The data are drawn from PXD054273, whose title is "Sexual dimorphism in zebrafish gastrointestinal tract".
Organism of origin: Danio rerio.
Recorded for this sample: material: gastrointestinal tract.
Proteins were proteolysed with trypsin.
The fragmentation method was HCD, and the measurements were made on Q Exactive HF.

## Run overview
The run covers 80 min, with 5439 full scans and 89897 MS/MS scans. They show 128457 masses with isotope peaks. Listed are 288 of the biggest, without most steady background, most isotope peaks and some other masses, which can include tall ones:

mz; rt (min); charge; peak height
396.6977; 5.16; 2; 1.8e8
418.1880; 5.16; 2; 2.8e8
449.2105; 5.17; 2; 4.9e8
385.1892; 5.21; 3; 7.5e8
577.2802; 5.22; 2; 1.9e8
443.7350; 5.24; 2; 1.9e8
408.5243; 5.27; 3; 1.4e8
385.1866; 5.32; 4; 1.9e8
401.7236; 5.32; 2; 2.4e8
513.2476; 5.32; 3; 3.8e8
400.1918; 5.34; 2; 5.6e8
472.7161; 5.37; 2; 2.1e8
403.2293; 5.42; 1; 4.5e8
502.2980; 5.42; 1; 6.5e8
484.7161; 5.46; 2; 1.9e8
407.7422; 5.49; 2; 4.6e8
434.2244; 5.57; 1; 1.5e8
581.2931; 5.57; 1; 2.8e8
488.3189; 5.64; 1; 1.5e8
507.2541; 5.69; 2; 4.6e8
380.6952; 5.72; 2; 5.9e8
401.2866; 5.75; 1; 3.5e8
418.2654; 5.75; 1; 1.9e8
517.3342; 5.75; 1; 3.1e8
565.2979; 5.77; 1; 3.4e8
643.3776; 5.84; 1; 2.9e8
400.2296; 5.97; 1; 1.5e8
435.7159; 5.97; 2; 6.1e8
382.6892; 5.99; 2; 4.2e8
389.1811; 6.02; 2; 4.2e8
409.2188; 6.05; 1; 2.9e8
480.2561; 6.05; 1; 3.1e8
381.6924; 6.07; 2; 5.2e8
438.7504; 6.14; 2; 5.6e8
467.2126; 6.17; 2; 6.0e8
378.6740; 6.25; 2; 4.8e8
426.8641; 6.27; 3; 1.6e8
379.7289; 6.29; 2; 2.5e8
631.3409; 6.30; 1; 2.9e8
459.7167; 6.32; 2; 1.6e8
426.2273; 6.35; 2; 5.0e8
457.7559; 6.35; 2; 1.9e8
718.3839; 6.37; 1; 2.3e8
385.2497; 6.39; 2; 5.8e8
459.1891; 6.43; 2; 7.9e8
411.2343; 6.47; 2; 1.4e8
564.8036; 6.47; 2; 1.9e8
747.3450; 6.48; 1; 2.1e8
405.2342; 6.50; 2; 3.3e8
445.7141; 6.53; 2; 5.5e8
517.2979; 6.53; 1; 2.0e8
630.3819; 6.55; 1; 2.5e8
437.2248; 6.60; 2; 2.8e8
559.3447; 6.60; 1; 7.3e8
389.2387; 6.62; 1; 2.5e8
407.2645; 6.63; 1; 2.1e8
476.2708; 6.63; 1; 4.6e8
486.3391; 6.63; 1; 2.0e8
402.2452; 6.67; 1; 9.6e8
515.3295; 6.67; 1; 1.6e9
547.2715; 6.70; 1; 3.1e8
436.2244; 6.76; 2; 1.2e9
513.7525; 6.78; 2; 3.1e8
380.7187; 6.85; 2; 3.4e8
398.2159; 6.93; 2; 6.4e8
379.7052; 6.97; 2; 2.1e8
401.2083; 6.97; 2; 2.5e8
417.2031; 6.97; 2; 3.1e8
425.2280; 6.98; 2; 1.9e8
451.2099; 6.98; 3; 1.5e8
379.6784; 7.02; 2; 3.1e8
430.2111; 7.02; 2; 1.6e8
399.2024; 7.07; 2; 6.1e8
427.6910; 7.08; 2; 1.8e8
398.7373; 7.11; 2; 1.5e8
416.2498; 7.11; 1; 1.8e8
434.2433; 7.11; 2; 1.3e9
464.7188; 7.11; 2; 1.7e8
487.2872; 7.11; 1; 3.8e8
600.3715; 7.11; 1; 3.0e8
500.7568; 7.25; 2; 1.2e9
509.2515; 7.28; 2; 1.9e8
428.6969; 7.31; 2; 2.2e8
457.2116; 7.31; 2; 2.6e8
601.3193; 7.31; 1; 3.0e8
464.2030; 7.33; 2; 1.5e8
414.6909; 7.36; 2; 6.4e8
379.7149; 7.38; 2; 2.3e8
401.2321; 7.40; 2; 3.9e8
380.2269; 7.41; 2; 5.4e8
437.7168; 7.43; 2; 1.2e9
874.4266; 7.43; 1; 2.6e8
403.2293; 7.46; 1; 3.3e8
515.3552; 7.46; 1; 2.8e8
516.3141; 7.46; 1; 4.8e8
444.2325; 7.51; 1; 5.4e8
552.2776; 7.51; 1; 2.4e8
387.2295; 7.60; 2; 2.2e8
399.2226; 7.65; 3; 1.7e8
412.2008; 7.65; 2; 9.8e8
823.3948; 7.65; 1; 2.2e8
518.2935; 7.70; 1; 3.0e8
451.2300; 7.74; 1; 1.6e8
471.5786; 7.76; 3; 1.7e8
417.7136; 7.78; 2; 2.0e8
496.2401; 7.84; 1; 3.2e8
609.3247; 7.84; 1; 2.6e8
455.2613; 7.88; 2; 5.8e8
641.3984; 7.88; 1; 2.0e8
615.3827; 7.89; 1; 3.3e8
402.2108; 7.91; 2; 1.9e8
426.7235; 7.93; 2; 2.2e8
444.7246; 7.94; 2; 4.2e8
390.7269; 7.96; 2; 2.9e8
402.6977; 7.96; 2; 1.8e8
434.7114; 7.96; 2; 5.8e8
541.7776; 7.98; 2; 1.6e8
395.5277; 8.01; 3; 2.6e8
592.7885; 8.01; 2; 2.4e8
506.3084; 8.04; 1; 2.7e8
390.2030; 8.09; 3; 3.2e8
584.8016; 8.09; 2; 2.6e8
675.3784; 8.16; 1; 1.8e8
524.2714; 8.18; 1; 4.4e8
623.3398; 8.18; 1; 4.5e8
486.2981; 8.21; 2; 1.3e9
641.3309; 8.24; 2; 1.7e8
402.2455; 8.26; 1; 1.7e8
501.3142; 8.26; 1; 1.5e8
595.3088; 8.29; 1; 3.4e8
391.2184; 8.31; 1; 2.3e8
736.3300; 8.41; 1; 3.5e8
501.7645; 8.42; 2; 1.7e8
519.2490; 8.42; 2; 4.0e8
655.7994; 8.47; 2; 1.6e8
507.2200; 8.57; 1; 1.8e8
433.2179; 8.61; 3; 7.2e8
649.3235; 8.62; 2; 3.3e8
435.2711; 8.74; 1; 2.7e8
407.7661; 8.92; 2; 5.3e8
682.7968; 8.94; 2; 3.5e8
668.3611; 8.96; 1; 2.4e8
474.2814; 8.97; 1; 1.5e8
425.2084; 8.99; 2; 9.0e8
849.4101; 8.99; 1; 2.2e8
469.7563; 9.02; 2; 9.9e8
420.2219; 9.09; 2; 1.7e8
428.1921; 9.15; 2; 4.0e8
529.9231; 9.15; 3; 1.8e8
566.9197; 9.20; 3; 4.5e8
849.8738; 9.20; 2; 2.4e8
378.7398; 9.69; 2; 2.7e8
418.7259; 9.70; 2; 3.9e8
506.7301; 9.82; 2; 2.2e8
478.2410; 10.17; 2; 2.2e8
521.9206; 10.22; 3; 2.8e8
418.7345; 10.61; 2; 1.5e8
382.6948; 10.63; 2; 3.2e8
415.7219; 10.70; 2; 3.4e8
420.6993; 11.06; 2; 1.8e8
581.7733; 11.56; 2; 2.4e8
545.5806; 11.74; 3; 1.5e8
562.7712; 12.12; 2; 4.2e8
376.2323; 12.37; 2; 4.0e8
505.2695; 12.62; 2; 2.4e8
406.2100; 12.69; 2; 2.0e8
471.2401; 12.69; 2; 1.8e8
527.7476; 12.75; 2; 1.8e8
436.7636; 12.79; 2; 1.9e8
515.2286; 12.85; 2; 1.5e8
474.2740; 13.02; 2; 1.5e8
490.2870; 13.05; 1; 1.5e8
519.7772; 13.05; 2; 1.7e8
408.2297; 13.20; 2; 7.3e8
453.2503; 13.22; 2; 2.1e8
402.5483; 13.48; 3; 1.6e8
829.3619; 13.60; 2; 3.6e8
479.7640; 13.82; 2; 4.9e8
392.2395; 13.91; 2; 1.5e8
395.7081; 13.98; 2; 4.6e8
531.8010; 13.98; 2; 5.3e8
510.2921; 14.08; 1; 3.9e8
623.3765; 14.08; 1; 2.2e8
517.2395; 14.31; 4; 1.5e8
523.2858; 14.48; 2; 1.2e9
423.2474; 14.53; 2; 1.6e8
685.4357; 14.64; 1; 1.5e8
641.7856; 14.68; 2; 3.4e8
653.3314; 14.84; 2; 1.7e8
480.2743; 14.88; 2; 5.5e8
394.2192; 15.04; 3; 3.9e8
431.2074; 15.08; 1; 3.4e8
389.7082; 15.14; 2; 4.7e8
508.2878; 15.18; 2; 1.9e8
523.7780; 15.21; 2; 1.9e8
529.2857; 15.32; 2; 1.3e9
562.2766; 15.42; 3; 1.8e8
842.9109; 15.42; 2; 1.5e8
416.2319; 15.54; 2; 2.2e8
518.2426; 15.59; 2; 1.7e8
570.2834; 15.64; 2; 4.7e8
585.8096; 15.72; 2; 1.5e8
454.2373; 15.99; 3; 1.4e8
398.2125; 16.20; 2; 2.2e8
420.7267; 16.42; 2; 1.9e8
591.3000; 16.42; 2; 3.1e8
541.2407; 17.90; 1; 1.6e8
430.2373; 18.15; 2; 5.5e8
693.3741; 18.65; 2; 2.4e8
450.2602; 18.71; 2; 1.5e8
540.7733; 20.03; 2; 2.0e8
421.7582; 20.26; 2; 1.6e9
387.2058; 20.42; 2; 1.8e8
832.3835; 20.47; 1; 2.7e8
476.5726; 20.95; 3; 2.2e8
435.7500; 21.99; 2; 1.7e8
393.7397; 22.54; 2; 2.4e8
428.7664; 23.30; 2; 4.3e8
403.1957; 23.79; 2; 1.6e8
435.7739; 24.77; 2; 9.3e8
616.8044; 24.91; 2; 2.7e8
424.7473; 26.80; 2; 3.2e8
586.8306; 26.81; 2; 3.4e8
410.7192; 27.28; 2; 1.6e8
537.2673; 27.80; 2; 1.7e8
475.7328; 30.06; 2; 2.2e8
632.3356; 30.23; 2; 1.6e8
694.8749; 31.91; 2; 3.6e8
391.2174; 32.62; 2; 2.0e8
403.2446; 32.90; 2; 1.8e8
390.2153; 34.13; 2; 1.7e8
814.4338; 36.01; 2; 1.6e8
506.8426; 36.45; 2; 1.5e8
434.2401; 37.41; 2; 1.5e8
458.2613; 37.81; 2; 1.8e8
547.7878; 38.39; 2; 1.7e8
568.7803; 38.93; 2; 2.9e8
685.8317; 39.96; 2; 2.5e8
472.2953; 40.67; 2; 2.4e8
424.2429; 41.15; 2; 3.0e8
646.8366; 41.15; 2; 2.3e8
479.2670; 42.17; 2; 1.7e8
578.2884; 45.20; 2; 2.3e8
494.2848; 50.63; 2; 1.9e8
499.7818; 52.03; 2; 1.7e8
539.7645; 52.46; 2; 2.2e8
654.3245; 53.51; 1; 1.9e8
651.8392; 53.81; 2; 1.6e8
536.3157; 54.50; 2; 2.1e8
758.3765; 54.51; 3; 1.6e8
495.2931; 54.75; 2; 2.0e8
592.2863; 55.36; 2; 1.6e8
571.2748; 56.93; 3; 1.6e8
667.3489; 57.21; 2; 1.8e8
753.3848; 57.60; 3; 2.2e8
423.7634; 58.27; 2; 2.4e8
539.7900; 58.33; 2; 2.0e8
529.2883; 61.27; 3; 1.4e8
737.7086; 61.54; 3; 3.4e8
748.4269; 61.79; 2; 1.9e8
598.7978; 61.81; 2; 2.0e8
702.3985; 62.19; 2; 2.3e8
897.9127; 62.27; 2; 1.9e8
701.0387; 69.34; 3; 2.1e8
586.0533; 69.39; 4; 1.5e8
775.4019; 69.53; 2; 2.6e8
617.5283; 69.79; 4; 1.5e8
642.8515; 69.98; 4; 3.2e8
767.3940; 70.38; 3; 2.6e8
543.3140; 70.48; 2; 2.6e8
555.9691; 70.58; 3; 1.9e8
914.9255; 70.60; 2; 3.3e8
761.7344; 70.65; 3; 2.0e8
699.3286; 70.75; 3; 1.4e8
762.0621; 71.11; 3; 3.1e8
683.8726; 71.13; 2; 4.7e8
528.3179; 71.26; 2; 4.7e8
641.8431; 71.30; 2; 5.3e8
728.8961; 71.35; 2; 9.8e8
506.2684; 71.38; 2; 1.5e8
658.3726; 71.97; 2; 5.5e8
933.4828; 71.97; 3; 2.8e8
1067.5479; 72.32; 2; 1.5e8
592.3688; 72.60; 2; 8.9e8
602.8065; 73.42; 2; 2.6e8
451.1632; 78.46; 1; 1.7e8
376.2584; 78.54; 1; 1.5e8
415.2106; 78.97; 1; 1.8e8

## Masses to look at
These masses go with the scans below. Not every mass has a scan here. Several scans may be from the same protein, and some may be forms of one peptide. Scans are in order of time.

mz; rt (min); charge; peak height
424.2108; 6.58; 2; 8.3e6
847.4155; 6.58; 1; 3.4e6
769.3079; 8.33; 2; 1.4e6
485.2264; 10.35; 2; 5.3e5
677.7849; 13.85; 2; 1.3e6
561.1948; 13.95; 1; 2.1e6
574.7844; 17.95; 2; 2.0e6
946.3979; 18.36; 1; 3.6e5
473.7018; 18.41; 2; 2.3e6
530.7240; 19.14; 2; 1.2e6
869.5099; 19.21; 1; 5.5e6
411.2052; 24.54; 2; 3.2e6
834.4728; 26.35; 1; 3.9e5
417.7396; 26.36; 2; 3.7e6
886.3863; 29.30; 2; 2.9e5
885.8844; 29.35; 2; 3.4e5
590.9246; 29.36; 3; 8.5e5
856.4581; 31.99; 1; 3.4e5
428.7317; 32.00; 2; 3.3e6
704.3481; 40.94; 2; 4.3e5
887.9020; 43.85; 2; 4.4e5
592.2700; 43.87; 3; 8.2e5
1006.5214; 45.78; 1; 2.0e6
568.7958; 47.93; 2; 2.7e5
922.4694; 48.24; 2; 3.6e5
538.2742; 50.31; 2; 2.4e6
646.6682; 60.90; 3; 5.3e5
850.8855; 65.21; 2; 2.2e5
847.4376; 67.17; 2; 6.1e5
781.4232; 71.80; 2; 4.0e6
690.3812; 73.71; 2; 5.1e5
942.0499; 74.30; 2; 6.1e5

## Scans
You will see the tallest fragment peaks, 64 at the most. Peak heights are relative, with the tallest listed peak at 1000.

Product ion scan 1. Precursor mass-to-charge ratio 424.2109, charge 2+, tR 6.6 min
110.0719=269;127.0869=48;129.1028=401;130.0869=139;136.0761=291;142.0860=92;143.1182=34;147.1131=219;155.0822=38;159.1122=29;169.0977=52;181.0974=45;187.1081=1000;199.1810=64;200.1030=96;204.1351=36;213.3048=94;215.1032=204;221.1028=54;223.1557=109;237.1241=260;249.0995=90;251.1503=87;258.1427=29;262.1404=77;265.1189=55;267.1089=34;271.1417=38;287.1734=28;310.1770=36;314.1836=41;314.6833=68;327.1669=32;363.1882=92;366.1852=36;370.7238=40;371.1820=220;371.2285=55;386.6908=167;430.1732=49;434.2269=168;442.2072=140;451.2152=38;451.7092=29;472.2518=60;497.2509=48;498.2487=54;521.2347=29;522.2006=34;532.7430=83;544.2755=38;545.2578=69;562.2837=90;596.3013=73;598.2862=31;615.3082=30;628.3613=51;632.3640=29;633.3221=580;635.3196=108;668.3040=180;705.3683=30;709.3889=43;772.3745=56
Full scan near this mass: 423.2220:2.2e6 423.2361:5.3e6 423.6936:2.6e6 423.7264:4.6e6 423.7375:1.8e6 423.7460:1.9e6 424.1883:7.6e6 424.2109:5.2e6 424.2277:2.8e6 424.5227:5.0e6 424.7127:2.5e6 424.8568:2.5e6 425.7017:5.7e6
Hits:
  DVAQATDK: 99%
Explained peaks: [(187.1081, "a2"), (633.3221, "y6"), (129.1028, "y1-H2O"), (147.1131, "y1"), (215.1032, "b2"), (434.2269, "y4"), (130.0869, "y1-NH3"), (363.1882, "y3"), (562.2837, "y5"), (262.1404, "y2"), (545.2578, "y5-NH3"), (271.1417, "internal AQA"), (544.2755, "y5-H2O"), (615.3082, "y6-H2O"), (258.1427, "a3")]

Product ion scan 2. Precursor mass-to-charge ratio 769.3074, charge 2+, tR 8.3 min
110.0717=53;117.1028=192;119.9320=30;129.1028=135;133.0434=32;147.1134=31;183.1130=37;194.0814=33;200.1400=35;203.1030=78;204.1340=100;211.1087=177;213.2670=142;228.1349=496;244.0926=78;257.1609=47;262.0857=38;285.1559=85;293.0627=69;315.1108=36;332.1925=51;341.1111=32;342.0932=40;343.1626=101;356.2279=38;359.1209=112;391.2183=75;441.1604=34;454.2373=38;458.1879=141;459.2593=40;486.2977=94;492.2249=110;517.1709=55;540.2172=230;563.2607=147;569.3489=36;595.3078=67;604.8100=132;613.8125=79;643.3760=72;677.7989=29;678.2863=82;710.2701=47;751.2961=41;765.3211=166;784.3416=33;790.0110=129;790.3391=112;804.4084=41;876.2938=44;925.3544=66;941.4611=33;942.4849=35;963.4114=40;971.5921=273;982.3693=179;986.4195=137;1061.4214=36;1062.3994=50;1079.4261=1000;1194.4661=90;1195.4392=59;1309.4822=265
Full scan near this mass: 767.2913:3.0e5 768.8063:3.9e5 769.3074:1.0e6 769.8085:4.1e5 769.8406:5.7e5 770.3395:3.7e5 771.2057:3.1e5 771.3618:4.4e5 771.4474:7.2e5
Hits:
  VQDDPGC(cam)SDAC(cam)QGK picked at isotope +1: 99%
Explained peaks: [(1079.4261, "y10"), (228.1349, "b2"), (1309.4822, "y12"), (540.2172, "y10^2+"), (982.3693, "y9"), (211.1087, "b2-NH3"), (765.3211, "y7"), (563.2607, "y5"), (458.1879, "b4"), (129.1028, "y1-H2O"), (359.1209, "internal QDD"), (492.2249, "y4"), (343.1626, "b3"), (204.1340, "y2"), (1194.4661, "y11"), (678.2863, "y6"), (244.0926, "internal QD"), (925.3544, "y8"), (517.1709, "internal PGC(cam)SD"), (332.1925, "y3"), (1062.3994, "y10-NH3"), (710.2701, "y13-H2O^2+"), (1061.4214, "y10-H2O"), (315.1108, "internal PGC(cam)"), (200.1400, "a2"), (441.1604, "b4-NH3"), (133.0434, "imm(C(cam))"), (147.1134, "y1")]

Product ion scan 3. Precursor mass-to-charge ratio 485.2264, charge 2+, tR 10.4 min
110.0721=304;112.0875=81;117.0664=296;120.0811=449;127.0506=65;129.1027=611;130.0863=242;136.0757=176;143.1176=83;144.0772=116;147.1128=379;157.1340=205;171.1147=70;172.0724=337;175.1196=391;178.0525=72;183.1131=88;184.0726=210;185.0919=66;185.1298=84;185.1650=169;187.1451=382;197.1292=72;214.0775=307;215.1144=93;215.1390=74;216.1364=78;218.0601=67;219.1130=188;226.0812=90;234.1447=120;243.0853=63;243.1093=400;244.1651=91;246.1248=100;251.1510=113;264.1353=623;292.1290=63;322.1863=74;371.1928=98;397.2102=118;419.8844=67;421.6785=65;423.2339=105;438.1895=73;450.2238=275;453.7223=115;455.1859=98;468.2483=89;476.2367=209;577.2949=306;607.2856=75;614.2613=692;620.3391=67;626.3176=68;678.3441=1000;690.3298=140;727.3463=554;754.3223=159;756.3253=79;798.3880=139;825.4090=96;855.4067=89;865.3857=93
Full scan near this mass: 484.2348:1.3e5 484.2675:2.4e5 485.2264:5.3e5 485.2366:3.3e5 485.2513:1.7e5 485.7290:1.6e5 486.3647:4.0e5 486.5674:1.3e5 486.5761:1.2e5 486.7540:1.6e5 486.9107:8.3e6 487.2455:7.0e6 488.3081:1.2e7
Hits:
  NGAIGC(cam)YSK: 99%
Explained peaks: [(614.2613, "y5"), (129.1027, "y1-H2O"), (727.3463, "y6"), (243.1093, "b3"), (147.1128, "y1"), (172.0724, "b2"), (130.0863, "y1-NH3"), (136.0757, "imm(Y)"), (798.3880, "y7"), (234.1447, "y2"), (397.2102, "y3"), (144.0772, "a2"), (215.1144, "a3"), (226.0812, "b3-NH3"), (855.4067, "y8"), (216.1364, "y2-H2O")]

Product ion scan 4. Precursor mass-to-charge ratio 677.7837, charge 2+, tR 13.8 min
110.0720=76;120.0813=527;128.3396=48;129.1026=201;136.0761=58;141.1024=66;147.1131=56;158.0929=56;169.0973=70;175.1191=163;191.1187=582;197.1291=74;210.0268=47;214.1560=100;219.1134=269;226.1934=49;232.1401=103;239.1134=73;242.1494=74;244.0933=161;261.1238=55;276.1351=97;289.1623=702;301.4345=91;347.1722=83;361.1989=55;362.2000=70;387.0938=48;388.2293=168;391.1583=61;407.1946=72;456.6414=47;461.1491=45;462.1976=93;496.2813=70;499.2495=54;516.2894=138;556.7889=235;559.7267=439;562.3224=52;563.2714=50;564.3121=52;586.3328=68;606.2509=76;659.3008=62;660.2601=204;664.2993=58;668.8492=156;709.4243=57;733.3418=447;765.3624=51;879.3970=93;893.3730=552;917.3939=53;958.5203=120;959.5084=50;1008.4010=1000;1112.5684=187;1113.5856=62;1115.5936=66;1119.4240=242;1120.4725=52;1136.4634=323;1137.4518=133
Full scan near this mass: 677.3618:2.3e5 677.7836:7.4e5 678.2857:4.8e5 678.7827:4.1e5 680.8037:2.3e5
Hits:
  AFQDC(cam)GC(cam)QVGGR: 99%
Explained peaks: [(1008.4010, "y9"), (289.1623, "y3"), (191.1187, "a2"), (893.3730, "y8"), (120.0813, "imm(F)"), (733.3418, "y7"), (559.7267, "y10-H2O^2+"), (1136.4634, "y10"), (219.1134, "b2"), (1119.4240, "y10-NH3"), (388.2293, "y4"), (175.1191, "y1"), (244.0933, "internal QD"), (516.2894, "y5"), (232.1401, "y2"), (276.1351, "internal FQ"), (462.1976, "b4"), (347.1722, "b3"), (158.0929, "y1-NH3"), (461.1491, "internal QDC(cam)G")]

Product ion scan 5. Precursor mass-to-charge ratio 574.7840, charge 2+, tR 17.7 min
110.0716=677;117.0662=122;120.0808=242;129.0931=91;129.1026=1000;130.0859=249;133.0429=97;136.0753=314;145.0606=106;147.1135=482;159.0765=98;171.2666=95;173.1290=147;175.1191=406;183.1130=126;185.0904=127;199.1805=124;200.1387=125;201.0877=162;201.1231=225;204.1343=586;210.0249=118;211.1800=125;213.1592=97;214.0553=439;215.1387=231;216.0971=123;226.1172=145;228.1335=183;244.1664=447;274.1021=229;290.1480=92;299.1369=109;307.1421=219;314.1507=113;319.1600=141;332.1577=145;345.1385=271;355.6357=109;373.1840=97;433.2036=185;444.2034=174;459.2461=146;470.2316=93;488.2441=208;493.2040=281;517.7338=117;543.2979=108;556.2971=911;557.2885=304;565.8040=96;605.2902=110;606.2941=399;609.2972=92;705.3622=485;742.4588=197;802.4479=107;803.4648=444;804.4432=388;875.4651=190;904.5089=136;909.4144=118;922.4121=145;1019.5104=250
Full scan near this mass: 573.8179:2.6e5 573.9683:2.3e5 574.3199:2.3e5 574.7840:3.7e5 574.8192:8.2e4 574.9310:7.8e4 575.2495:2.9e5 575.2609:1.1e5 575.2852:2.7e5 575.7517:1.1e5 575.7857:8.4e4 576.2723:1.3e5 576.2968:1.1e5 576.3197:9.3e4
Hits:
  SGEAVVLGEC(cam)K: 99%
Explained peaks: [(129.1026, "y1-H2O"), (705.3622, "y6"), (147.1135, "y1"), (606.2941, "y5"), (804.4432, "y7"), (493.2040, "y4"), (345.1385, "b4"), (130.0859, "y1-NH3"), (274.1021, "b3"), (307.1421, "y2"), (875.4651, "y8"), (444.2034, "b5"), (117.0662, "a2"), (145.0606, "b2"), (133.0429, "imm(C(cam))")]

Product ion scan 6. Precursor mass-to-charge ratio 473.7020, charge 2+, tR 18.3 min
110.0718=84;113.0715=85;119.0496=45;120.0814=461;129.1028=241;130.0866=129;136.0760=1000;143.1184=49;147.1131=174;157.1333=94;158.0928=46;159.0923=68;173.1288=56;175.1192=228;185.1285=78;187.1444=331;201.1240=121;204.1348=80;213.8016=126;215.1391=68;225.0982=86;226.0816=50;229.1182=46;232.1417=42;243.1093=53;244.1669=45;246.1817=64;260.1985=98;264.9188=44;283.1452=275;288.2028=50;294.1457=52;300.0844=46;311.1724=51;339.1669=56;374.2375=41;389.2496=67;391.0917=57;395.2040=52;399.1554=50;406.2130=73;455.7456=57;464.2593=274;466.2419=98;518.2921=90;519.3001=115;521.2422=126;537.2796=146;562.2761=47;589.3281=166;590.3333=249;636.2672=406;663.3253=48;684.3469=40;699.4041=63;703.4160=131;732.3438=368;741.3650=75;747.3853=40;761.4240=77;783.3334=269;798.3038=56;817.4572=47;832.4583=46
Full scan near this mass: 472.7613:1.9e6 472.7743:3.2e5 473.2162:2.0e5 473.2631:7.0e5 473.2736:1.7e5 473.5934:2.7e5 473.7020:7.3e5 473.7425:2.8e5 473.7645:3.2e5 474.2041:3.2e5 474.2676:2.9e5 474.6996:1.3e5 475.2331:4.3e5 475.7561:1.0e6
Hits:
  YFDDC(cam)VK: 98%
Explained peaks: [(136.0760, "imm(Y)"), (120.0814, "imm(F)"), (636.2672, "y5"), (283.1452, "a2"), (783.3334, "y6"), (129.1028, "y1-H2O"), (147.1131, "y1"), (130.0866, "y1-NH3"), (521.2422, "y4"), (406.2130, "y3"), (246.1817, "y2"), (391.0917, "internal DDC(cam)")]

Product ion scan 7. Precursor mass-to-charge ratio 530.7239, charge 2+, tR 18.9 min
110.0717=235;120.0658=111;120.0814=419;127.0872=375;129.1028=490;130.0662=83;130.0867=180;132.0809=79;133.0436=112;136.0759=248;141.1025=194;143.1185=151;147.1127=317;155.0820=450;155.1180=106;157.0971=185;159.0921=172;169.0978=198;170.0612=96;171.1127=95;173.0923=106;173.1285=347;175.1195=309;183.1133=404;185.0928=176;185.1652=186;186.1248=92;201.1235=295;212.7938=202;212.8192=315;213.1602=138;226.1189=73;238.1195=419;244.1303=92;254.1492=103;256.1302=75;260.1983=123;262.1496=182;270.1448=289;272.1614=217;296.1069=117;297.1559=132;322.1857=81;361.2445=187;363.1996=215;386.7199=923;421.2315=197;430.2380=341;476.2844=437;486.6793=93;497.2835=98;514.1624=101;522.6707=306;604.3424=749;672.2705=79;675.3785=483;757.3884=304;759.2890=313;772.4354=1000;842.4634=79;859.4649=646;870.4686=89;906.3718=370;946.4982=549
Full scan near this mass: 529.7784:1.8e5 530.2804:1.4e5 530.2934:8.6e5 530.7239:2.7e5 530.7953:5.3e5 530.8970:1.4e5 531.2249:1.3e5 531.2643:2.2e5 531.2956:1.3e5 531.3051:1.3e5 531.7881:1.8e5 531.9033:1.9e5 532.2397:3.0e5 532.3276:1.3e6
Hits:
  GPFSSC(cam)YDK: 80%
Explained peaks: [(129.1028, "y1-H2O"), (155.0820, "b2"), (120.0814, "imm(F)"), (127.0872, "a2"), (906.3718, "y7"), (147.1127, "y1"), (759.2890, "y6"), (136.0759, "imm(Y)"), (130.0867, "y1-NH3"), (133.0436, "imm(C(cam))"), (244.1303, "y2-H2O"), (672.2705, "y5")]
Looks chimeric with: LSSPAQLTSR [z=2] - y1 175.1195, b2 201.1235, y2 262.1496, y3 363.1996, y4 476.2844, y5 604.3424, y6 675.3785, y7 772.4354, y8 859.4649, y9 946.4982

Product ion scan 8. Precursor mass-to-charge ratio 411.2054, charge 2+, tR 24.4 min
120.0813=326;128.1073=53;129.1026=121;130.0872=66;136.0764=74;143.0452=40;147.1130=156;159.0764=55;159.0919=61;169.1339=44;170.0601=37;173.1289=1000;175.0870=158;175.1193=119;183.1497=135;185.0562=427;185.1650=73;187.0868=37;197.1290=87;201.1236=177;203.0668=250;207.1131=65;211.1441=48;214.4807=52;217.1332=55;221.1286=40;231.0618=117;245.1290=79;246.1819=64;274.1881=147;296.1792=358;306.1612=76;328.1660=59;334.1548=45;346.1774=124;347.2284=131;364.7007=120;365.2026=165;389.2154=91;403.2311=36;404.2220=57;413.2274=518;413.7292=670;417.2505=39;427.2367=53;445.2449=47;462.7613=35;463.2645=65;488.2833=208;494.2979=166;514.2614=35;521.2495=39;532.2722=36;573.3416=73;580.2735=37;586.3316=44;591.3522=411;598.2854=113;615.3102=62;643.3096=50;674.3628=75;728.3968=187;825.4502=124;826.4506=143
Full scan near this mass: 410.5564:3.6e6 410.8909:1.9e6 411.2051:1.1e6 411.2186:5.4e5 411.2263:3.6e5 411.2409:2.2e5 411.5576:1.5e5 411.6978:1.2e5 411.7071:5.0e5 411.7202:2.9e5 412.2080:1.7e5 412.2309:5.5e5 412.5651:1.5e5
Hits:
  DDPFTVK: 99%
Explained peaks: [(591.3522, "y5"), (296.1792, "y5^2+"), (120.0813, "imm(F)"), (203.0668, "a2"), (494.2979, "y4"), (147.1130, "y1"), (347.2284, "y3"), (346.1774, "internal PFT"), (129.1026, "y1-H2O"), (231.0618, "b2"), (573.3416, "y5-H2O"), (130.0872, "y1-NH3"), (246.1819, "y2"), (328.1660, "internal PFT-H2O"), (445.2449, "internal PFTV")]

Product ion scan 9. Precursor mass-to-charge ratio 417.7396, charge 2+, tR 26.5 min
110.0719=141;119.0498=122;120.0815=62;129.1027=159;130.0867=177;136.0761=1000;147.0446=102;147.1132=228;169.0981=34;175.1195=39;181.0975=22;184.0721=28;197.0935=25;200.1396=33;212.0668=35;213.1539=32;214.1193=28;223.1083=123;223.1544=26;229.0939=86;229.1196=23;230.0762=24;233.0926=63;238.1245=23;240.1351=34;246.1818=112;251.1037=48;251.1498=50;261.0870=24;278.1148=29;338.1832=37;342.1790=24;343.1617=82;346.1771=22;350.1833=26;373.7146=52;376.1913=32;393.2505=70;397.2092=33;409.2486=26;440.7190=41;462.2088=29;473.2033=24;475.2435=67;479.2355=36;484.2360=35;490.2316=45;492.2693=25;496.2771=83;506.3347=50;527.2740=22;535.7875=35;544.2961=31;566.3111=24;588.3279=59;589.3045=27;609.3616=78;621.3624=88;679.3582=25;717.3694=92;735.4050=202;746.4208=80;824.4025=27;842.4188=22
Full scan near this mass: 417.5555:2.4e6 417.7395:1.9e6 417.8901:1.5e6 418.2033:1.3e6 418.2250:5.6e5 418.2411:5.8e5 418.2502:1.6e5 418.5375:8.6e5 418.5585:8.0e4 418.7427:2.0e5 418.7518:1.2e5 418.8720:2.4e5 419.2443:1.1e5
Hits:
  VNDLFVK: 99%
Explained peaks: [(147.1132, "y1"), (735.4050, "y6"), (130.0867, "y1-NH3"), (129.1027, "y1-H2O"), (246.1818, "y2"), (621.3624, "y5"), (343.1617, "internal NDL"), (393.2505, "y3"), (120.0815, "imm(F)"), (506.3347, "y4"), (490.2316, "internal NDLF"), (214.1193, "b2"), (589.3045, "b5"), (197.0935, "b2-NH3")]

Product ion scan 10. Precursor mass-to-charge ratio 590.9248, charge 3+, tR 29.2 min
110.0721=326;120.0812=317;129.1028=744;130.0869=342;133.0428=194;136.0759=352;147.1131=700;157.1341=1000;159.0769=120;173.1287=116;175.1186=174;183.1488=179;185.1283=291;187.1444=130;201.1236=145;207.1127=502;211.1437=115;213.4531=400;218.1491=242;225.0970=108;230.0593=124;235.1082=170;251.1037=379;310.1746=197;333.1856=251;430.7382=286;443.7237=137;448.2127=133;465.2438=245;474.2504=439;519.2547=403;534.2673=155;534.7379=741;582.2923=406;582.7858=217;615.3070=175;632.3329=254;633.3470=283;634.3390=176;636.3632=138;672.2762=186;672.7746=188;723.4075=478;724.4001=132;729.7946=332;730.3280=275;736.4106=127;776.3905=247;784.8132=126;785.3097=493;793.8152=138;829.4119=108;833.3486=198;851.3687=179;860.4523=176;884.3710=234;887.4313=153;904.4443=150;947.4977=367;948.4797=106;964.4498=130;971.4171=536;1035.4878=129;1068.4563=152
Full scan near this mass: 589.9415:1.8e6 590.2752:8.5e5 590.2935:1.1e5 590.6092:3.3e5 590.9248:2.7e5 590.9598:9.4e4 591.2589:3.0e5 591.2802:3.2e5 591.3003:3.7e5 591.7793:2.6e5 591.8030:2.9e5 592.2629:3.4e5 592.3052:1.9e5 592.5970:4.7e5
Hits:
  ALQDC(cam)GC(cam)HVDGTFYK: 99%
Explained peaks: [(157.1341, "a2"), (129.1028, "y1-H2O"), (147.1131, "y1"), (785.3097, "y13-NH3^2+"), (136.0759, "imm(Y)"), (130.0869, "y1-NH3"), (729.7946, "y12^2+"), (110.0721, "imm(H)"), (120.0812, "imm(F)"), (185.1283, "b2"), (730.3280, "y6"), (310.1746, "y2"), (133.0428, "imm(C(cam))"), (672.7746, "y11^2+ iso1"), (672.2762, "y11^2+"), (615.3070, "y5"), (793.8152, "y13^2+"), (784.8132, "y13-H2O^2+"), (829.4119, "y7")]

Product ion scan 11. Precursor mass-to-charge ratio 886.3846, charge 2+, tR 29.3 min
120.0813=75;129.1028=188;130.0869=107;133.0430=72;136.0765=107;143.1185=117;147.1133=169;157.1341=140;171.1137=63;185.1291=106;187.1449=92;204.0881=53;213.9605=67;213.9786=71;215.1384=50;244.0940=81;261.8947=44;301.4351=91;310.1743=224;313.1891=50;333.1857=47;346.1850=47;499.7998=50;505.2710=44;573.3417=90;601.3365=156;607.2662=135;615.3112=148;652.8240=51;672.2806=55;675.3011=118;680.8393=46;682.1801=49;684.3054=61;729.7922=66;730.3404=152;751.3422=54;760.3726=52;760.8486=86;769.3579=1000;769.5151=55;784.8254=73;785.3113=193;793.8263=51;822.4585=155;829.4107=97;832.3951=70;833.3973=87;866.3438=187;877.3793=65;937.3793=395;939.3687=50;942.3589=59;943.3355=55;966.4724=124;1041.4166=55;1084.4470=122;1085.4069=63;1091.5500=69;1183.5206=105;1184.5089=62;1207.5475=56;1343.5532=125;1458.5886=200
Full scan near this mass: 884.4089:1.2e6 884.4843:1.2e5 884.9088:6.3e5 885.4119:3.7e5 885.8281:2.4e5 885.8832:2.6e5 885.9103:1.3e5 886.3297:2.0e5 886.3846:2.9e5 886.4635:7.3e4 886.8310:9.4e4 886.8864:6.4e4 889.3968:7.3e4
Hits:
  ALQDC(cam)GC(cam)HVDGTFYK picked at isotope +1: 99%
Explained peaks: [(310.1743, "y2"), (1458.5886, "y12"), (785.3113, "y13-NH3^2+"), (129.1028, "y1-H2O"), (147.1133, "y1"), (730.3404, "y6"), (615.3112, "y5"), (157.1341, "a2"), (1343.5532, "y11"), (966.4724, "y8"), (130.0869, "y1-NH3"), (136.0765, "imm(Y)"), (185.1291, "b2"), (1183.5206, "y10"), (829.4107, "y7"), (120.0813, "imm(F)"), (784.8254, "y13-H2O^2+"), (133.0430, "imm(C(cam))"), (729.7922, "y12^2+"), (877.3793, "prec-NH3^2+"), (942.3589, "b8"), (1041.4166, "b9"), (672.2806, "y11^2+"), (793.8263, "y13^2+"), (313.1891, "b3")]

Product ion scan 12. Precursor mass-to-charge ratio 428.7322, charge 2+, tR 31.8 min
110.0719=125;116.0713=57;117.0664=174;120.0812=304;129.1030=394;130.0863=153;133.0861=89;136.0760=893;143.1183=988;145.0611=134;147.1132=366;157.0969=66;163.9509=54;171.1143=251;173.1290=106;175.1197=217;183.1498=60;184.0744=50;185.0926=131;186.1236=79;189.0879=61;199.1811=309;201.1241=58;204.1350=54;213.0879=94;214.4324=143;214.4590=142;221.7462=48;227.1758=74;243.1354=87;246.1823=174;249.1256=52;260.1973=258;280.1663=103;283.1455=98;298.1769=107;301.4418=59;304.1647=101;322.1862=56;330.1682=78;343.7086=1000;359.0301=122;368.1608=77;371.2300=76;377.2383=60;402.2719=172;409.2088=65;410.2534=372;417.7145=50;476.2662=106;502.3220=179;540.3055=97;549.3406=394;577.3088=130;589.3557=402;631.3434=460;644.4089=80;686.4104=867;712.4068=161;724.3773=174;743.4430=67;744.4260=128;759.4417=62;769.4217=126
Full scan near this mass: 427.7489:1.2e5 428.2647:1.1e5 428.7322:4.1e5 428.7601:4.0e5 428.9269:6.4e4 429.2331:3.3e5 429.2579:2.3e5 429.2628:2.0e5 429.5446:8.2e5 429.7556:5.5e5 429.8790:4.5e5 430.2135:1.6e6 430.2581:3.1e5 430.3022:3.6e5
Hits:
  SGYFGVVK: 99%
Explained peaks: [(136.0760, "imm(Y)"), (549.3406, "y5"), (129.1030, "y1-H2O"), (147.1132, "y1"), (120.0812, "imm(F)"), (246.1823, "y2"), (117.0664, "a2"), (402.2719, "y4"), (712.4068, "y6"), (130.0863, "y1-NH3"), (145.0611, "b2"), (769.4217, "y7"), (304.1647, "internal FGV"), (368.1608, "internal GYF")]

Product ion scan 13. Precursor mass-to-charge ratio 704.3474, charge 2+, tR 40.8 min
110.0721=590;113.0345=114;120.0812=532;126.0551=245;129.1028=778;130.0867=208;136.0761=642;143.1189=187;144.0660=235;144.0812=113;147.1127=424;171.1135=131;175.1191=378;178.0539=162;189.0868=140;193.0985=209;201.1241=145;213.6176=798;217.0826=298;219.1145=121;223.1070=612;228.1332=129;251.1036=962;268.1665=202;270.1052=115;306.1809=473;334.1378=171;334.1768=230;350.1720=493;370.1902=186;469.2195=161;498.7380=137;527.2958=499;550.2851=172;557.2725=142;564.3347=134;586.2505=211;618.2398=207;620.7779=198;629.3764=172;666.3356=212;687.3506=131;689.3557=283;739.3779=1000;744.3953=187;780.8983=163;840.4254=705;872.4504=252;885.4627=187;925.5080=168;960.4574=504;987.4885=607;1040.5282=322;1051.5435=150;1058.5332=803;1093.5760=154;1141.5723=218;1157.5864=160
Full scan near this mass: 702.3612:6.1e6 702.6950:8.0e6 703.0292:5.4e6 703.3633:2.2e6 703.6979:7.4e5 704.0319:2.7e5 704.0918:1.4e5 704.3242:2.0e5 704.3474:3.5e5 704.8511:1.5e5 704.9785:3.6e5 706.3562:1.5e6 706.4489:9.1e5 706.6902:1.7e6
Hits:
  SYVAFTPDTGPPR: 99%
Explained peaks: [(739.3779, "y7"), (251.1036, "b2"), (1058.5332, "y10"), (840.4254, "y8"), (136.0761, "imm(Y)"), (223.1070, "a2"), (987.4885, "y9"), (120.0812, "imm(F)"), (527.2958, "y5"), (350.1720, "b3"), (175.1191, "y1"), (1040.5282, "y10-H2O"), (217.0826, "internal DT"), (334.1768, "internal YVA"), (143.1189, "internal VA-CO"), (370.1902, "y7^2+"), (1157.5864, "y11"), (189.0868, "internal DT-CO"), (171.1135, "internal VA"), (219.1145, "internal AF")]

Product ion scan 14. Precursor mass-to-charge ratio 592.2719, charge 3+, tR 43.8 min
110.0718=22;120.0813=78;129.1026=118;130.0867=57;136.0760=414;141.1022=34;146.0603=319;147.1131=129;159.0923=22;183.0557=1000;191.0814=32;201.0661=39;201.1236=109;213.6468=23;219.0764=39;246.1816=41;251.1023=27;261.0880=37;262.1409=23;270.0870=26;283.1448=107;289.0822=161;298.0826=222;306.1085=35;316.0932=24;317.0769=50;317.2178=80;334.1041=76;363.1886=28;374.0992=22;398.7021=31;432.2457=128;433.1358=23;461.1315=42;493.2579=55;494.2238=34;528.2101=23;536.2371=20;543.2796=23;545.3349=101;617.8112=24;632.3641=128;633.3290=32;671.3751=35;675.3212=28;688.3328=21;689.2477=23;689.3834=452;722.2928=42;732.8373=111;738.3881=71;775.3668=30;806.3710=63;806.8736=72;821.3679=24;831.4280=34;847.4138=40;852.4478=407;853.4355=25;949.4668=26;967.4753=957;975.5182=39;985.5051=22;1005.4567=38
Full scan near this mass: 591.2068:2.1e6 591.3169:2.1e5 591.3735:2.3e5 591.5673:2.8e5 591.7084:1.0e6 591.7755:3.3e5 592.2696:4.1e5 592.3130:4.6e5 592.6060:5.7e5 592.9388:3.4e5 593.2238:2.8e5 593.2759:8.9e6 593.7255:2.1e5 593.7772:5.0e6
Compared with scan 1, the neutral mass is about 927.39 Da heavier. Recurring here: that scan's y1, y2, y3 and y6.
Hits:
  YFDDC(cam)VKDVAQATDK: 99%
Explained peaks: [(136.0760, "imm(Y)"), (147.1131, "y1"), (129.1026, "y1-H2O"), (732.8373, "y13^2+"), (283.1448, "a2"), (120.0813, "imm(F)"), (806.8736, "y14^2+ iso1"), (806.3710, "y14^2+"), (130.0867, "y1-NH3"), (847.4138, "y8"), (975.5182, "y9"), (633.3290, "y6"), (363.1886, "y3"), (675.3212, "y12^2+"), (617.8112, "y11^2+"), (262.1409, "y2")]

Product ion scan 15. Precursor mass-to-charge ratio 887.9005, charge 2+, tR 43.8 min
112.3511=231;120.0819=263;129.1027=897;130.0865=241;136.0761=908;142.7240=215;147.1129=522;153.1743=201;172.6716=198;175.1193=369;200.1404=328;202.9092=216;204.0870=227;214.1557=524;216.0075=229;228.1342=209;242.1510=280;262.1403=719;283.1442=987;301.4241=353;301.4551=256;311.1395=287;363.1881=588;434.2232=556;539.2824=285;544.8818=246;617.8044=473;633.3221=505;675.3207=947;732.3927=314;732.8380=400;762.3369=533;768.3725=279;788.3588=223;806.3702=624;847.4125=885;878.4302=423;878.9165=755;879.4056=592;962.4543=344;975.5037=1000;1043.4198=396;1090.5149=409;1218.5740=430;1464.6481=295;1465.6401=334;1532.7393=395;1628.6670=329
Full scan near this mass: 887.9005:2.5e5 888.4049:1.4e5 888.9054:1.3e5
Same neutral mass as scan 14, at another charge and at about the same time. Recurring here: that scan's y3, y6, y8, y9, y11^2+, y12^2+, y13^2+ and y14^2+.
Hits:
  YFDDC(cam)VKDVAQATDK: 99%
Explained peaks: [(975.5037, "y9"), (283.1442, "a2"), (675.3207, "y12^2+"), (136.0761, "imm(Y)"), (129.1027, "y1-H2O"), (847.4125, "y8"), (262.1403, "y2"), (806.3702, "y14^2+"), (363.1881, "y3"), (434.2232, "y4"), (147.1129, "y1"), (633.3221, "y6"), (617.8044, "y11^2+"), (732.8380, "y13^2+"), (1043.4198, "b8"), (1465.6401, "y13 iso1"), (1628.6670, "b14"), (732.3927, "y7"), (1464.6481, "y13"), (311.1395, "b2"), (120.0819, "imm(F)"), (130.0865, "y1-NH3")]

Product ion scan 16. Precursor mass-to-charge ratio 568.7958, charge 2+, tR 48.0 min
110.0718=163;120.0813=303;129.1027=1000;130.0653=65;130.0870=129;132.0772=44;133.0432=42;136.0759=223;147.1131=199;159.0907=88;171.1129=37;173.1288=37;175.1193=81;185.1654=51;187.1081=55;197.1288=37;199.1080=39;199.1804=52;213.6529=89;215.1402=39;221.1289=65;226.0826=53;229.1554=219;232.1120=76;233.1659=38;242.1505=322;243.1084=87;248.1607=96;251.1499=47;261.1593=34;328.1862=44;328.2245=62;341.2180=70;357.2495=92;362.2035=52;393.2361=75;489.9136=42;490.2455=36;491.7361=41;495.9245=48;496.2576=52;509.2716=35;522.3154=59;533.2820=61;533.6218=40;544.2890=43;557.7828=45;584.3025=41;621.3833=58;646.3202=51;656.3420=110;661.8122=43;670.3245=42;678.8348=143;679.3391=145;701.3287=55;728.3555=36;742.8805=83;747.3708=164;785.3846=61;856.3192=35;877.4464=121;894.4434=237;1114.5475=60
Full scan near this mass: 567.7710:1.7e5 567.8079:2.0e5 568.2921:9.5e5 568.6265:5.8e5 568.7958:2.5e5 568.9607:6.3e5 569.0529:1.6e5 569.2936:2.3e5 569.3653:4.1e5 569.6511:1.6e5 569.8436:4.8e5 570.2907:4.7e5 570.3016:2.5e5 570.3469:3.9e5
Hits:
  AGLFTC(cam)EPLK picked at isotope +1: 99%
Explained peaks: [(129.1027, "y1-H2O"), (242.1505, "b3"), (120.0813, "imm(F)"), (894.4434, "y7"), (147.1131, "y1"), (747.3708, "y6"), (130.0870, "y1-NH3"), (357.2495, "y3"), (646.3202, "y5"), (133.0432, "imm(C(cam))")]

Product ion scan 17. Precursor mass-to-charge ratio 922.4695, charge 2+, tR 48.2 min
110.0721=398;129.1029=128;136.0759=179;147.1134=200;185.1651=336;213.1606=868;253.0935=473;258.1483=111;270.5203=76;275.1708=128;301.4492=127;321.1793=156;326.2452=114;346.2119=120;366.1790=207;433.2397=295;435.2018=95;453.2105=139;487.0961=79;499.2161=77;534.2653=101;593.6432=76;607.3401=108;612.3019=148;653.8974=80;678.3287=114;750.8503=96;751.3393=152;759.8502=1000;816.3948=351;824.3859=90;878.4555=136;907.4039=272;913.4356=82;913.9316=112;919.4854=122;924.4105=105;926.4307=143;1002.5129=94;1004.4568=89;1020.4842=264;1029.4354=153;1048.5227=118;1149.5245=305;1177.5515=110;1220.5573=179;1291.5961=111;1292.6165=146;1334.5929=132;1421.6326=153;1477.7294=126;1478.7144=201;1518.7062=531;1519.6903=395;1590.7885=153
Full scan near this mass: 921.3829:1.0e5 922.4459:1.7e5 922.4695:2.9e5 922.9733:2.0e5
Hits:
  IVLPSNAEINDEEVSSK: 99%
Explained peaks: [(759.8502, "y14^2+"), (213.1606, "b2"), (1518.7062, "y14"), (816.3948, "y15^2+"), (185.1651, "a2"), (1149.5245, "y10"), (907.4039, "y8"), (1020.4842, "y9"), (147.1134, "y1"), (1220.5573, "y11"), (321.1793, "y3"), (1421.6326, "y13"), (751.3393, "y14-NH3^2+"), (612.3019, "internal PSNAEI"), (1334.5929, "y12"), (129.1029, "y1-H2O"), (326.2452, "b3"), (678.3287, "y6"), (607.3401, "b6-NH3"), (750.8503, "y14-H2O^2+"), (499.2161, "internal PSNAE")]
Looks chimeric with: HDLSVNEEGSQTISAQK [z=2] - b2 253.0935, y2 275.1708, y3 346.2119, b3 366.1790, y4 433.2397, b4 453.2105, y9 919.4854, b8 924.4105, y10 1048.5227

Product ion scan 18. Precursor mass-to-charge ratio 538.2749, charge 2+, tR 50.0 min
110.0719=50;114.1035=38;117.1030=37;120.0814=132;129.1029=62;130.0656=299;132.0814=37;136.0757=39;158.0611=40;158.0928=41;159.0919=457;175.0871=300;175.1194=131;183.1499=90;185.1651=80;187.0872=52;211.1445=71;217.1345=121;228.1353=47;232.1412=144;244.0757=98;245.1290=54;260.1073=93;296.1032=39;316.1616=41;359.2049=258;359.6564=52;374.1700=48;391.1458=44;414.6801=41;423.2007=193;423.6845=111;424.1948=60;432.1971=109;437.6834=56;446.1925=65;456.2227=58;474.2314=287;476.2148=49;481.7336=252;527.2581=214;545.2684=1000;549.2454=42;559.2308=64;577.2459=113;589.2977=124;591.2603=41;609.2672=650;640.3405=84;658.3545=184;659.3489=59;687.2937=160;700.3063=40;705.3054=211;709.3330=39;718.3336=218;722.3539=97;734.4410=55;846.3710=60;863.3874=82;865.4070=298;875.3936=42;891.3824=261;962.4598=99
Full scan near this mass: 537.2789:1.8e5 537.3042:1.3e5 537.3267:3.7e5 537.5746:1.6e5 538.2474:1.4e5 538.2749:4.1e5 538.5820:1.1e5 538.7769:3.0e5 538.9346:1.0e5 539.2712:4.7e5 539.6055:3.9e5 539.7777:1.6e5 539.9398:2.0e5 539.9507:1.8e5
Hits:
  LPFELEDGR: 99%
Explained peaks: [(865.4070, "y7"), (481.7336, "y8^2+"), (718.3336, "y6"), (232.1412, "y2"), (120.0814, "imm(F)"), (175.1194, "y1"), (589.2977, "y5"), (962.4598, "y8"), (183.1499, "a2"), (211.1445, "b2"), (476.2148, "y4"), (374.1700, "internal PFE"), (158.0928, "y1-NH3")]

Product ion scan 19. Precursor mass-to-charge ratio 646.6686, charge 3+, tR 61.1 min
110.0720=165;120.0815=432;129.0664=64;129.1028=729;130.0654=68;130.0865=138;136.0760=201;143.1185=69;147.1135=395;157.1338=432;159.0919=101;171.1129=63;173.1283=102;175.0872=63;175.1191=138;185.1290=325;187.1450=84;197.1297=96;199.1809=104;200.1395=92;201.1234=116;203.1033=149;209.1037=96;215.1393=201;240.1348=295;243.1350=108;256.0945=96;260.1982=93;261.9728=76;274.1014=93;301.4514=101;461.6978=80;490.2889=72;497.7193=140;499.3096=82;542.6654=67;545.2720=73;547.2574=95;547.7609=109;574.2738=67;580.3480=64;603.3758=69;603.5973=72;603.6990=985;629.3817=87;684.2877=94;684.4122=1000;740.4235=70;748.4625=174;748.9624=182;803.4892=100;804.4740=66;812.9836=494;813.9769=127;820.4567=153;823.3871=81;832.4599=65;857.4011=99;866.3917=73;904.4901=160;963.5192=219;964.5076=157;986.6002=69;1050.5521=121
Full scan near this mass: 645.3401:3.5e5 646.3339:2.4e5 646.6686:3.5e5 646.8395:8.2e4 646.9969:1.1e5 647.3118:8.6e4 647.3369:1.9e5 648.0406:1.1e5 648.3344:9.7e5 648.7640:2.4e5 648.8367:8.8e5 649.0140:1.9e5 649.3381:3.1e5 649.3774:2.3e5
Hits:
  DKQTTAETVC(cam)SLLITEK picked at isotope +1: 90%
Explained peaks: [(129.1028, "y1-H2O"), (147.1135, "y1"), (963.5192, "y8"), (130.0865, "y1-NH3"), (803.4892, "y7"), (857.4011, "b8-H2O"), (490.2889, "y4"), (603.3758, "y5")]

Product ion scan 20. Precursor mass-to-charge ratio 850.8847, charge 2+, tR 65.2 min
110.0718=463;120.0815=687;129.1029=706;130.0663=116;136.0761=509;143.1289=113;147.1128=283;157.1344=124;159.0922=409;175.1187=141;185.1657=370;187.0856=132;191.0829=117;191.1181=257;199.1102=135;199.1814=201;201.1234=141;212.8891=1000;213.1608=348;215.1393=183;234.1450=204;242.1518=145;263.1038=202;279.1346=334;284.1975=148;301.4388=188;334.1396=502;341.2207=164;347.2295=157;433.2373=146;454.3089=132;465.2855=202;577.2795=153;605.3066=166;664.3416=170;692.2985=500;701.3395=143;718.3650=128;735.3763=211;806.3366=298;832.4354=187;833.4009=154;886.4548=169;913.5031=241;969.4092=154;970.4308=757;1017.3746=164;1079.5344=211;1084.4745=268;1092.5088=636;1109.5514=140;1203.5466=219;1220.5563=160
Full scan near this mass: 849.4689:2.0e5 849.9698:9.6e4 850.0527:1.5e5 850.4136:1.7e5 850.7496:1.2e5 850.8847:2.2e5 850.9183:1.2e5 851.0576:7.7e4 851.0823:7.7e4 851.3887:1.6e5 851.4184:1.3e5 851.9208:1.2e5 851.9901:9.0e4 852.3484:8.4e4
Hits:
  AFDFQGTC(cam)TYYLSK: 90%
Explained peaks: [(129.1029, "y1-H2O"), (120.0815, "imm(F)"), (1092.5088, "y9"), (136.0761, "imm(Y)"), (334.1396, "b3"), (147.1128, "y1"), (191.1181, "a2"), (234.1450, "y2"), (1220.5563, "y10"), (347.2295, "y3")]

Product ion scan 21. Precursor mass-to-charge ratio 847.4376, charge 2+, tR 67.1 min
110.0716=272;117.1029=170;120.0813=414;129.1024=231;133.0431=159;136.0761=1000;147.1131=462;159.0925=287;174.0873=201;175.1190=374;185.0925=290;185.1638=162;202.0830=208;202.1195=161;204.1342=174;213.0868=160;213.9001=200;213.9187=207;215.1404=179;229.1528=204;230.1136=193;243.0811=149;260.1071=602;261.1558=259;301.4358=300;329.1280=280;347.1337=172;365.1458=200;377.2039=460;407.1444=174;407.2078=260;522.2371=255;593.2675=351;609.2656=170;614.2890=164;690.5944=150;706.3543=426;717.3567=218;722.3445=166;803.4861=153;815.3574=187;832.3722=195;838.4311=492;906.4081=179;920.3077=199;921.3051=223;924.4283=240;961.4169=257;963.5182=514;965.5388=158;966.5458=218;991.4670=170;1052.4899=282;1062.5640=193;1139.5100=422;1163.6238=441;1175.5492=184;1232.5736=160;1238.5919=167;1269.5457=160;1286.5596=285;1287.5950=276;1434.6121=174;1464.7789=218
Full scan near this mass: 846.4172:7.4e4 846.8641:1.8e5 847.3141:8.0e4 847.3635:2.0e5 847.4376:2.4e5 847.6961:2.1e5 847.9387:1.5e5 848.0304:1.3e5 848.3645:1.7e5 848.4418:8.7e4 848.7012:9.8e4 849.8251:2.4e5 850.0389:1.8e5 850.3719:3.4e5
Hits:
  QTTAETVC(cam)SLLITEK: 90%
Explained peaks: [(963.5182, "y8"), (838.4311, "prec-H2O^2+"), (147.1131, "y1"), (377.2039, "y3"), (1163.6238, "y10"), (129.1024, "y1-H2O"), (1464.7789, "y13"), (230.1136, "b2"), (202.1195, "a2"), (213.0868, "b2-NH3"), (133.0431, "imm(C(cam))"), (803.4861, "y7")]

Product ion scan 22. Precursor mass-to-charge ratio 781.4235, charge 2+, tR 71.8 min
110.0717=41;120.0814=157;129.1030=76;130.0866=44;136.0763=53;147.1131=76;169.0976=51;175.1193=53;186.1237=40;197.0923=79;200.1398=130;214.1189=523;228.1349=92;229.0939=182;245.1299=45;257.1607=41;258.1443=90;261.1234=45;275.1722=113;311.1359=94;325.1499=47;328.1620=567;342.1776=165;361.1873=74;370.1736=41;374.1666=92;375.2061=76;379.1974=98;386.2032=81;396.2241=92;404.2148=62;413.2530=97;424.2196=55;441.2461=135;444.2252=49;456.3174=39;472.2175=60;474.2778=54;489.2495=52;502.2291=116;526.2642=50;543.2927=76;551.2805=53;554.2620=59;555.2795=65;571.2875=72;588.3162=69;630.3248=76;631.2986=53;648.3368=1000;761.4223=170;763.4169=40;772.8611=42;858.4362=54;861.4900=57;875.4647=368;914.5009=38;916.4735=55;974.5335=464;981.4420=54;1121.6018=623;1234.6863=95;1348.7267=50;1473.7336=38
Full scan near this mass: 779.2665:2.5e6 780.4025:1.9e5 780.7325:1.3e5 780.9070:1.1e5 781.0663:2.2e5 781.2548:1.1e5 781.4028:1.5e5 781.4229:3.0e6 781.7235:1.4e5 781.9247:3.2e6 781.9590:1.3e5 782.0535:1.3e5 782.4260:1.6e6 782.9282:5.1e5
Hits:
  VNNLFVNLPFEQK: 99%
Explained peaks: [(648.3368, "y5"), (1121.6018, "y9"), (328.1620, "b3"), (214.1189, "b2"), (974.5335, "y8"), (875.4647, "y7"), (229.0939, "internal NN"), (761.4223, "y6"), (342.1776, "internal NNL"), (120.0814, "imm(F)"), (441.2461, "b4"), (200.1398, "internal NL-CO"), (502.2291, "internal PFEQ"), (275.1722, "y2"), (413.2530, "a4"), (1234.6863, "y10"), (311.1359, "b3-NH3"), (228.1349, "internal NL"), (258.1443, "y2-NH3"), (386.2032, "y3-H2O"), (197.0923, "b2-NH3"), (129.1030, "y1-H2O"), (147.1131, "y1"), (375.2061, "internal NLF"), (630.3248, "y5-H2O"), (361.1873, "internal FVN"), (571.2875, "b5-NH3"), (588.3162, "b5"), (404.2148, "y3"), (424.2196, "b4-NH3"), (858.4362, "y7-NH3"), (551.2805, "y4"), (489.2495, "internal NNLF"), (1348.7267, "y11"), (245.1299, "internal PF"), (130.0866, "y1-NH3"), (257.1607, "y2-H2O"), (186.1237, "a2")]

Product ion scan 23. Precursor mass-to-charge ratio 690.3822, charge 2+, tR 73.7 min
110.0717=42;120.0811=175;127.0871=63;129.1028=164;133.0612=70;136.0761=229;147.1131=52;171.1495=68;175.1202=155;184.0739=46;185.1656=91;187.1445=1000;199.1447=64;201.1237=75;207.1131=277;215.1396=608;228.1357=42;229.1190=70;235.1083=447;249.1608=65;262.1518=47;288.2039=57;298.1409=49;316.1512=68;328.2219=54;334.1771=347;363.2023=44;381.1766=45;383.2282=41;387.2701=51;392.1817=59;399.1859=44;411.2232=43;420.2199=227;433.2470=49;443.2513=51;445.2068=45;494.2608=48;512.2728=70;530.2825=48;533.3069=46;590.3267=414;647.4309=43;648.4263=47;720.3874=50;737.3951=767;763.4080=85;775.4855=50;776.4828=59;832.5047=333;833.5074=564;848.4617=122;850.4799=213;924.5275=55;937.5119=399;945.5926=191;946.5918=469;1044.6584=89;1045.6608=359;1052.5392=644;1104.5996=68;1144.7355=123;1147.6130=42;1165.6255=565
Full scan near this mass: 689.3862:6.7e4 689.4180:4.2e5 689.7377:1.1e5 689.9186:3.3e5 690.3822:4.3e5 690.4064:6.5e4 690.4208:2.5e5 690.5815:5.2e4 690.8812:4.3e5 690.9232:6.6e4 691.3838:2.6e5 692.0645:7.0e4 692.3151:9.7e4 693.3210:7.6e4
Hits:
  TLLDSIFGIGTSR: 99%
Explained peaks: [(187.1445, "a2"), (737.3951, "y7"), (1052.5392, "y10"), (215.1396, "b2"), (1165.6255, "y11"), (590.3267, "y6"), (937.5119, "y9"), (420.2199, "y4"), (850.4799, "y8"), (120.0811, "imm(F)"), (175.1202, "y1"), (201.1237, "internal SI"), (229.1190, "internal LD"), (512.2728, "b5-H2O"), (316.1512, "internal LDS"), (328.2219, "b3"), (443.2513, "b4"), (298.1409, "internal LDS-H2O"), (530.2825, "b5"), (262.1518, "y2"), (533.3069, "y5"), (363.2023, "y3"), (1147.6130, "y11-H2O"), (228.1357, "internal GIG")]
Looks chimeric with: AYVVLGQFLVLR [z=2] - b2 235.1083, y2 288.2039, b3 334.1771, y3 387.2701, b4 433.2470, y6 775.4855, y7 832.5047, y8 945.5926, y9 1044.6584

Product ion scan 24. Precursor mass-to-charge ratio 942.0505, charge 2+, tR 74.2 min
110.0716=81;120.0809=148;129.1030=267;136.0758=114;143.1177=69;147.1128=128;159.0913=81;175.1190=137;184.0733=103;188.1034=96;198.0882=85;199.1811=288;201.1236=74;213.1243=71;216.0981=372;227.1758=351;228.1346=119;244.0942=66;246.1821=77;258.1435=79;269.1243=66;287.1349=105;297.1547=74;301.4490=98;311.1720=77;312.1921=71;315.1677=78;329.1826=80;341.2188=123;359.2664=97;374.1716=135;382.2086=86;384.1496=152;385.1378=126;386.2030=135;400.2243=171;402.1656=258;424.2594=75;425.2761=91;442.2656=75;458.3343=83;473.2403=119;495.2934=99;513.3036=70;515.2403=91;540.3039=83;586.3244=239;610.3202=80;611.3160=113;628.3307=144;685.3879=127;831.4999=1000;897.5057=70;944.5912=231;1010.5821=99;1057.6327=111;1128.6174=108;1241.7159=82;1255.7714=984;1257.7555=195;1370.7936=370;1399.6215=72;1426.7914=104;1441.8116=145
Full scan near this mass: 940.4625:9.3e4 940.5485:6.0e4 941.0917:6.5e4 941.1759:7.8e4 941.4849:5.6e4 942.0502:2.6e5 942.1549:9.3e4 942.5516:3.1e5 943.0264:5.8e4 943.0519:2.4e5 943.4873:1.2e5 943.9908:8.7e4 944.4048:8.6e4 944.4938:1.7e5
Hits:
  LLNTADPTLIPFEVLVK: 99%
Explained peaks: [(831.4999, "y7"), (1255.7714, "y11"), (216.0981, "internal NT"), (1370.7936, "y12"), (227.1758, "b2"), (199.1811, "a2"), (129.1030, "y1-H2O"), (402.1656, "internal NTAD"), (586.3244, "internal PFEVL"), (944.5912, "y8"), (120.0809, "imm(F)"), (628.3307, "b6"), (374.1716, "internal PFE"), (147.1128, "y1"), (685.3879, "internal PFEVLV"), (341.2188, "b3"), (228.1346, "internal LN"), (473.2403, "internal PFEV"), (287.1349, "internal NTA"), (495.2934, "b5-H2O"), (359.2664, "y3"), (188.1034, "internal NT-CO"), (425.2761, "internal PTLI"), (198.0882, "internal NT-H2O"), (458.3343, "y4"), (329.1826, "internal LNT"), (610.3202, "b6-H2O"), (246.1821, "y2"), (311.1720, "internal LNT-H2O"), (442.2656, "b4"), (424.2594, "b4-H2O"), (312.1921, "internal PTL"), (513.3036, "b5"), (269.1243, "internal NTA-H2O")]

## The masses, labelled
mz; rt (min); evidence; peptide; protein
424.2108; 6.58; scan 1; DVAQATDK; si:dkey-65b12.6
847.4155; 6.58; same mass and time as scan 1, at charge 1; DVAQATDK; si:dkey-65b12.6
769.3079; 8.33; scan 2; VQDDPGC(cam)SDAC(cam)QGK picked at isotope +1; si:dkey-65b12.6
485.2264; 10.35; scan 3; NGAIGC(cam)YSK; si:dkey-65b12.6
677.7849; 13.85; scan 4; AFQDC(cam)GC(cam)QVGGR; si:dkey-65b12.6
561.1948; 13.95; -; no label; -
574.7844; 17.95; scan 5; SGEAVVLGEC(cam)K; si:dkey-65b12.6
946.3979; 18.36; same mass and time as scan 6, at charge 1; YFDDC(cam)VK; si:dkey-65b12.6
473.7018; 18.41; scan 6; YFDDC(cam)VK; si:dkey-65b12.6
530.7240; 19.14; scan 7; GPFSSC(cam)YDK (uncertain); si:dkey-65b12.6, if the peptide is right
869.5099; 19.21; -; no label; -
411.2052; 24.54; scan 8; DDPFTVK; si:dkey-65b12.6
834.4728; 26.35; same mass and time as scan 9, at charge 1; VNDLFVK; si:dkey-65b12.6
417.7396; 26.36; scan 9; VNDLFVK; si:dkey-65b12.6
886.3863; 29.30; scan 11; ALQDC(cam)GC(cam)HVDGTFYK picked at isotope +1; si:dkey-65b12.6
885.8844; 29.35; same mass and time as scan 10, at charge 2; ALQDC(cam)GC(cam)HVDGTFYK; si:dkey-65b12.6
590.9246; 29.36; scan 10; ALQDC(cam)GC(cam)HVDGTFYK; si:dkey-65b12.6
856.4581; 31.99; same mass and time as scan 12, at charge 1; SGYFGVVK; si:dkey-65b12.6
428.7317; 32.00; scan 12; SGYFGVVK; si:dkey-65b12.6
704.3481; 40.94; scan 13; SYVAFTPDTGPPR; si:dkey-65b12.6
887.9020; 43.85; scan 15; YFDDC(cam)VKDVAQATDK; si:dkey-65b12.6
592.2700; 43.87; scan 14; YFDDC(cam)VKDVAQATDK; si:dkey-65b12.6
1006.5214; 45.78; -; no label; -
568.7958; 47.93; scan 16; AGLFTC(cam)EPLK picked at isotope +1; si:dkey-65b12.6
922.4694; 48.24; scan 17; IVLPSNAEINDEEVSSK; si:dkey-65b12.6
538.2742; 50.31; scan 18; LPFELEDGR; si:dkey-65b12.6
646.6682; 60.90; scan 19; DKQTTAETVC(cam)SLLITEK picked at isotope +1; si:dkey-65b12.6
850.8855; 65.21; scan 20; AFDFQGTC(cam)TYYLSK; si:dkey-65b12.6
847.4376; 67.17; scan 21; QTTAETVC(cam)SLLITEK; si:dkey-65b12.6
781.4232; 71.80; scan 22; VNNLFVNLPFEQK; si:dkey-65b12.6
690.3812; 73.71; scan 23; TLLDSIFGIGTSR; si:dkey-65b12.6
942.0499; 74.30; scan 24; LLNTADPTLIPFEVLVK; si:dkey-65b12.6

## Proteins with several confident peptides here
- Scans 1, 2, 3, 4, 5, 6, 8, 9, 10, 11, 12, 13, 14, 15, 16, 17, 18, 19, 20, 21, 22, 23 and 24: 21 peptides of IgGFc-binding protein (si:dkey-65b12.6, A0A8M6YYG1). These scans cover residues 78-94, 130-142, 167-179, 855-885, 915-934, 943-950, 1012-1025, 1453-1467, 1601-1609, 1811-1826, 2310-2326, 2437-2462, 4215-4226 and 4247-4256 of its 4571 residues. Scan 7 may belong here too.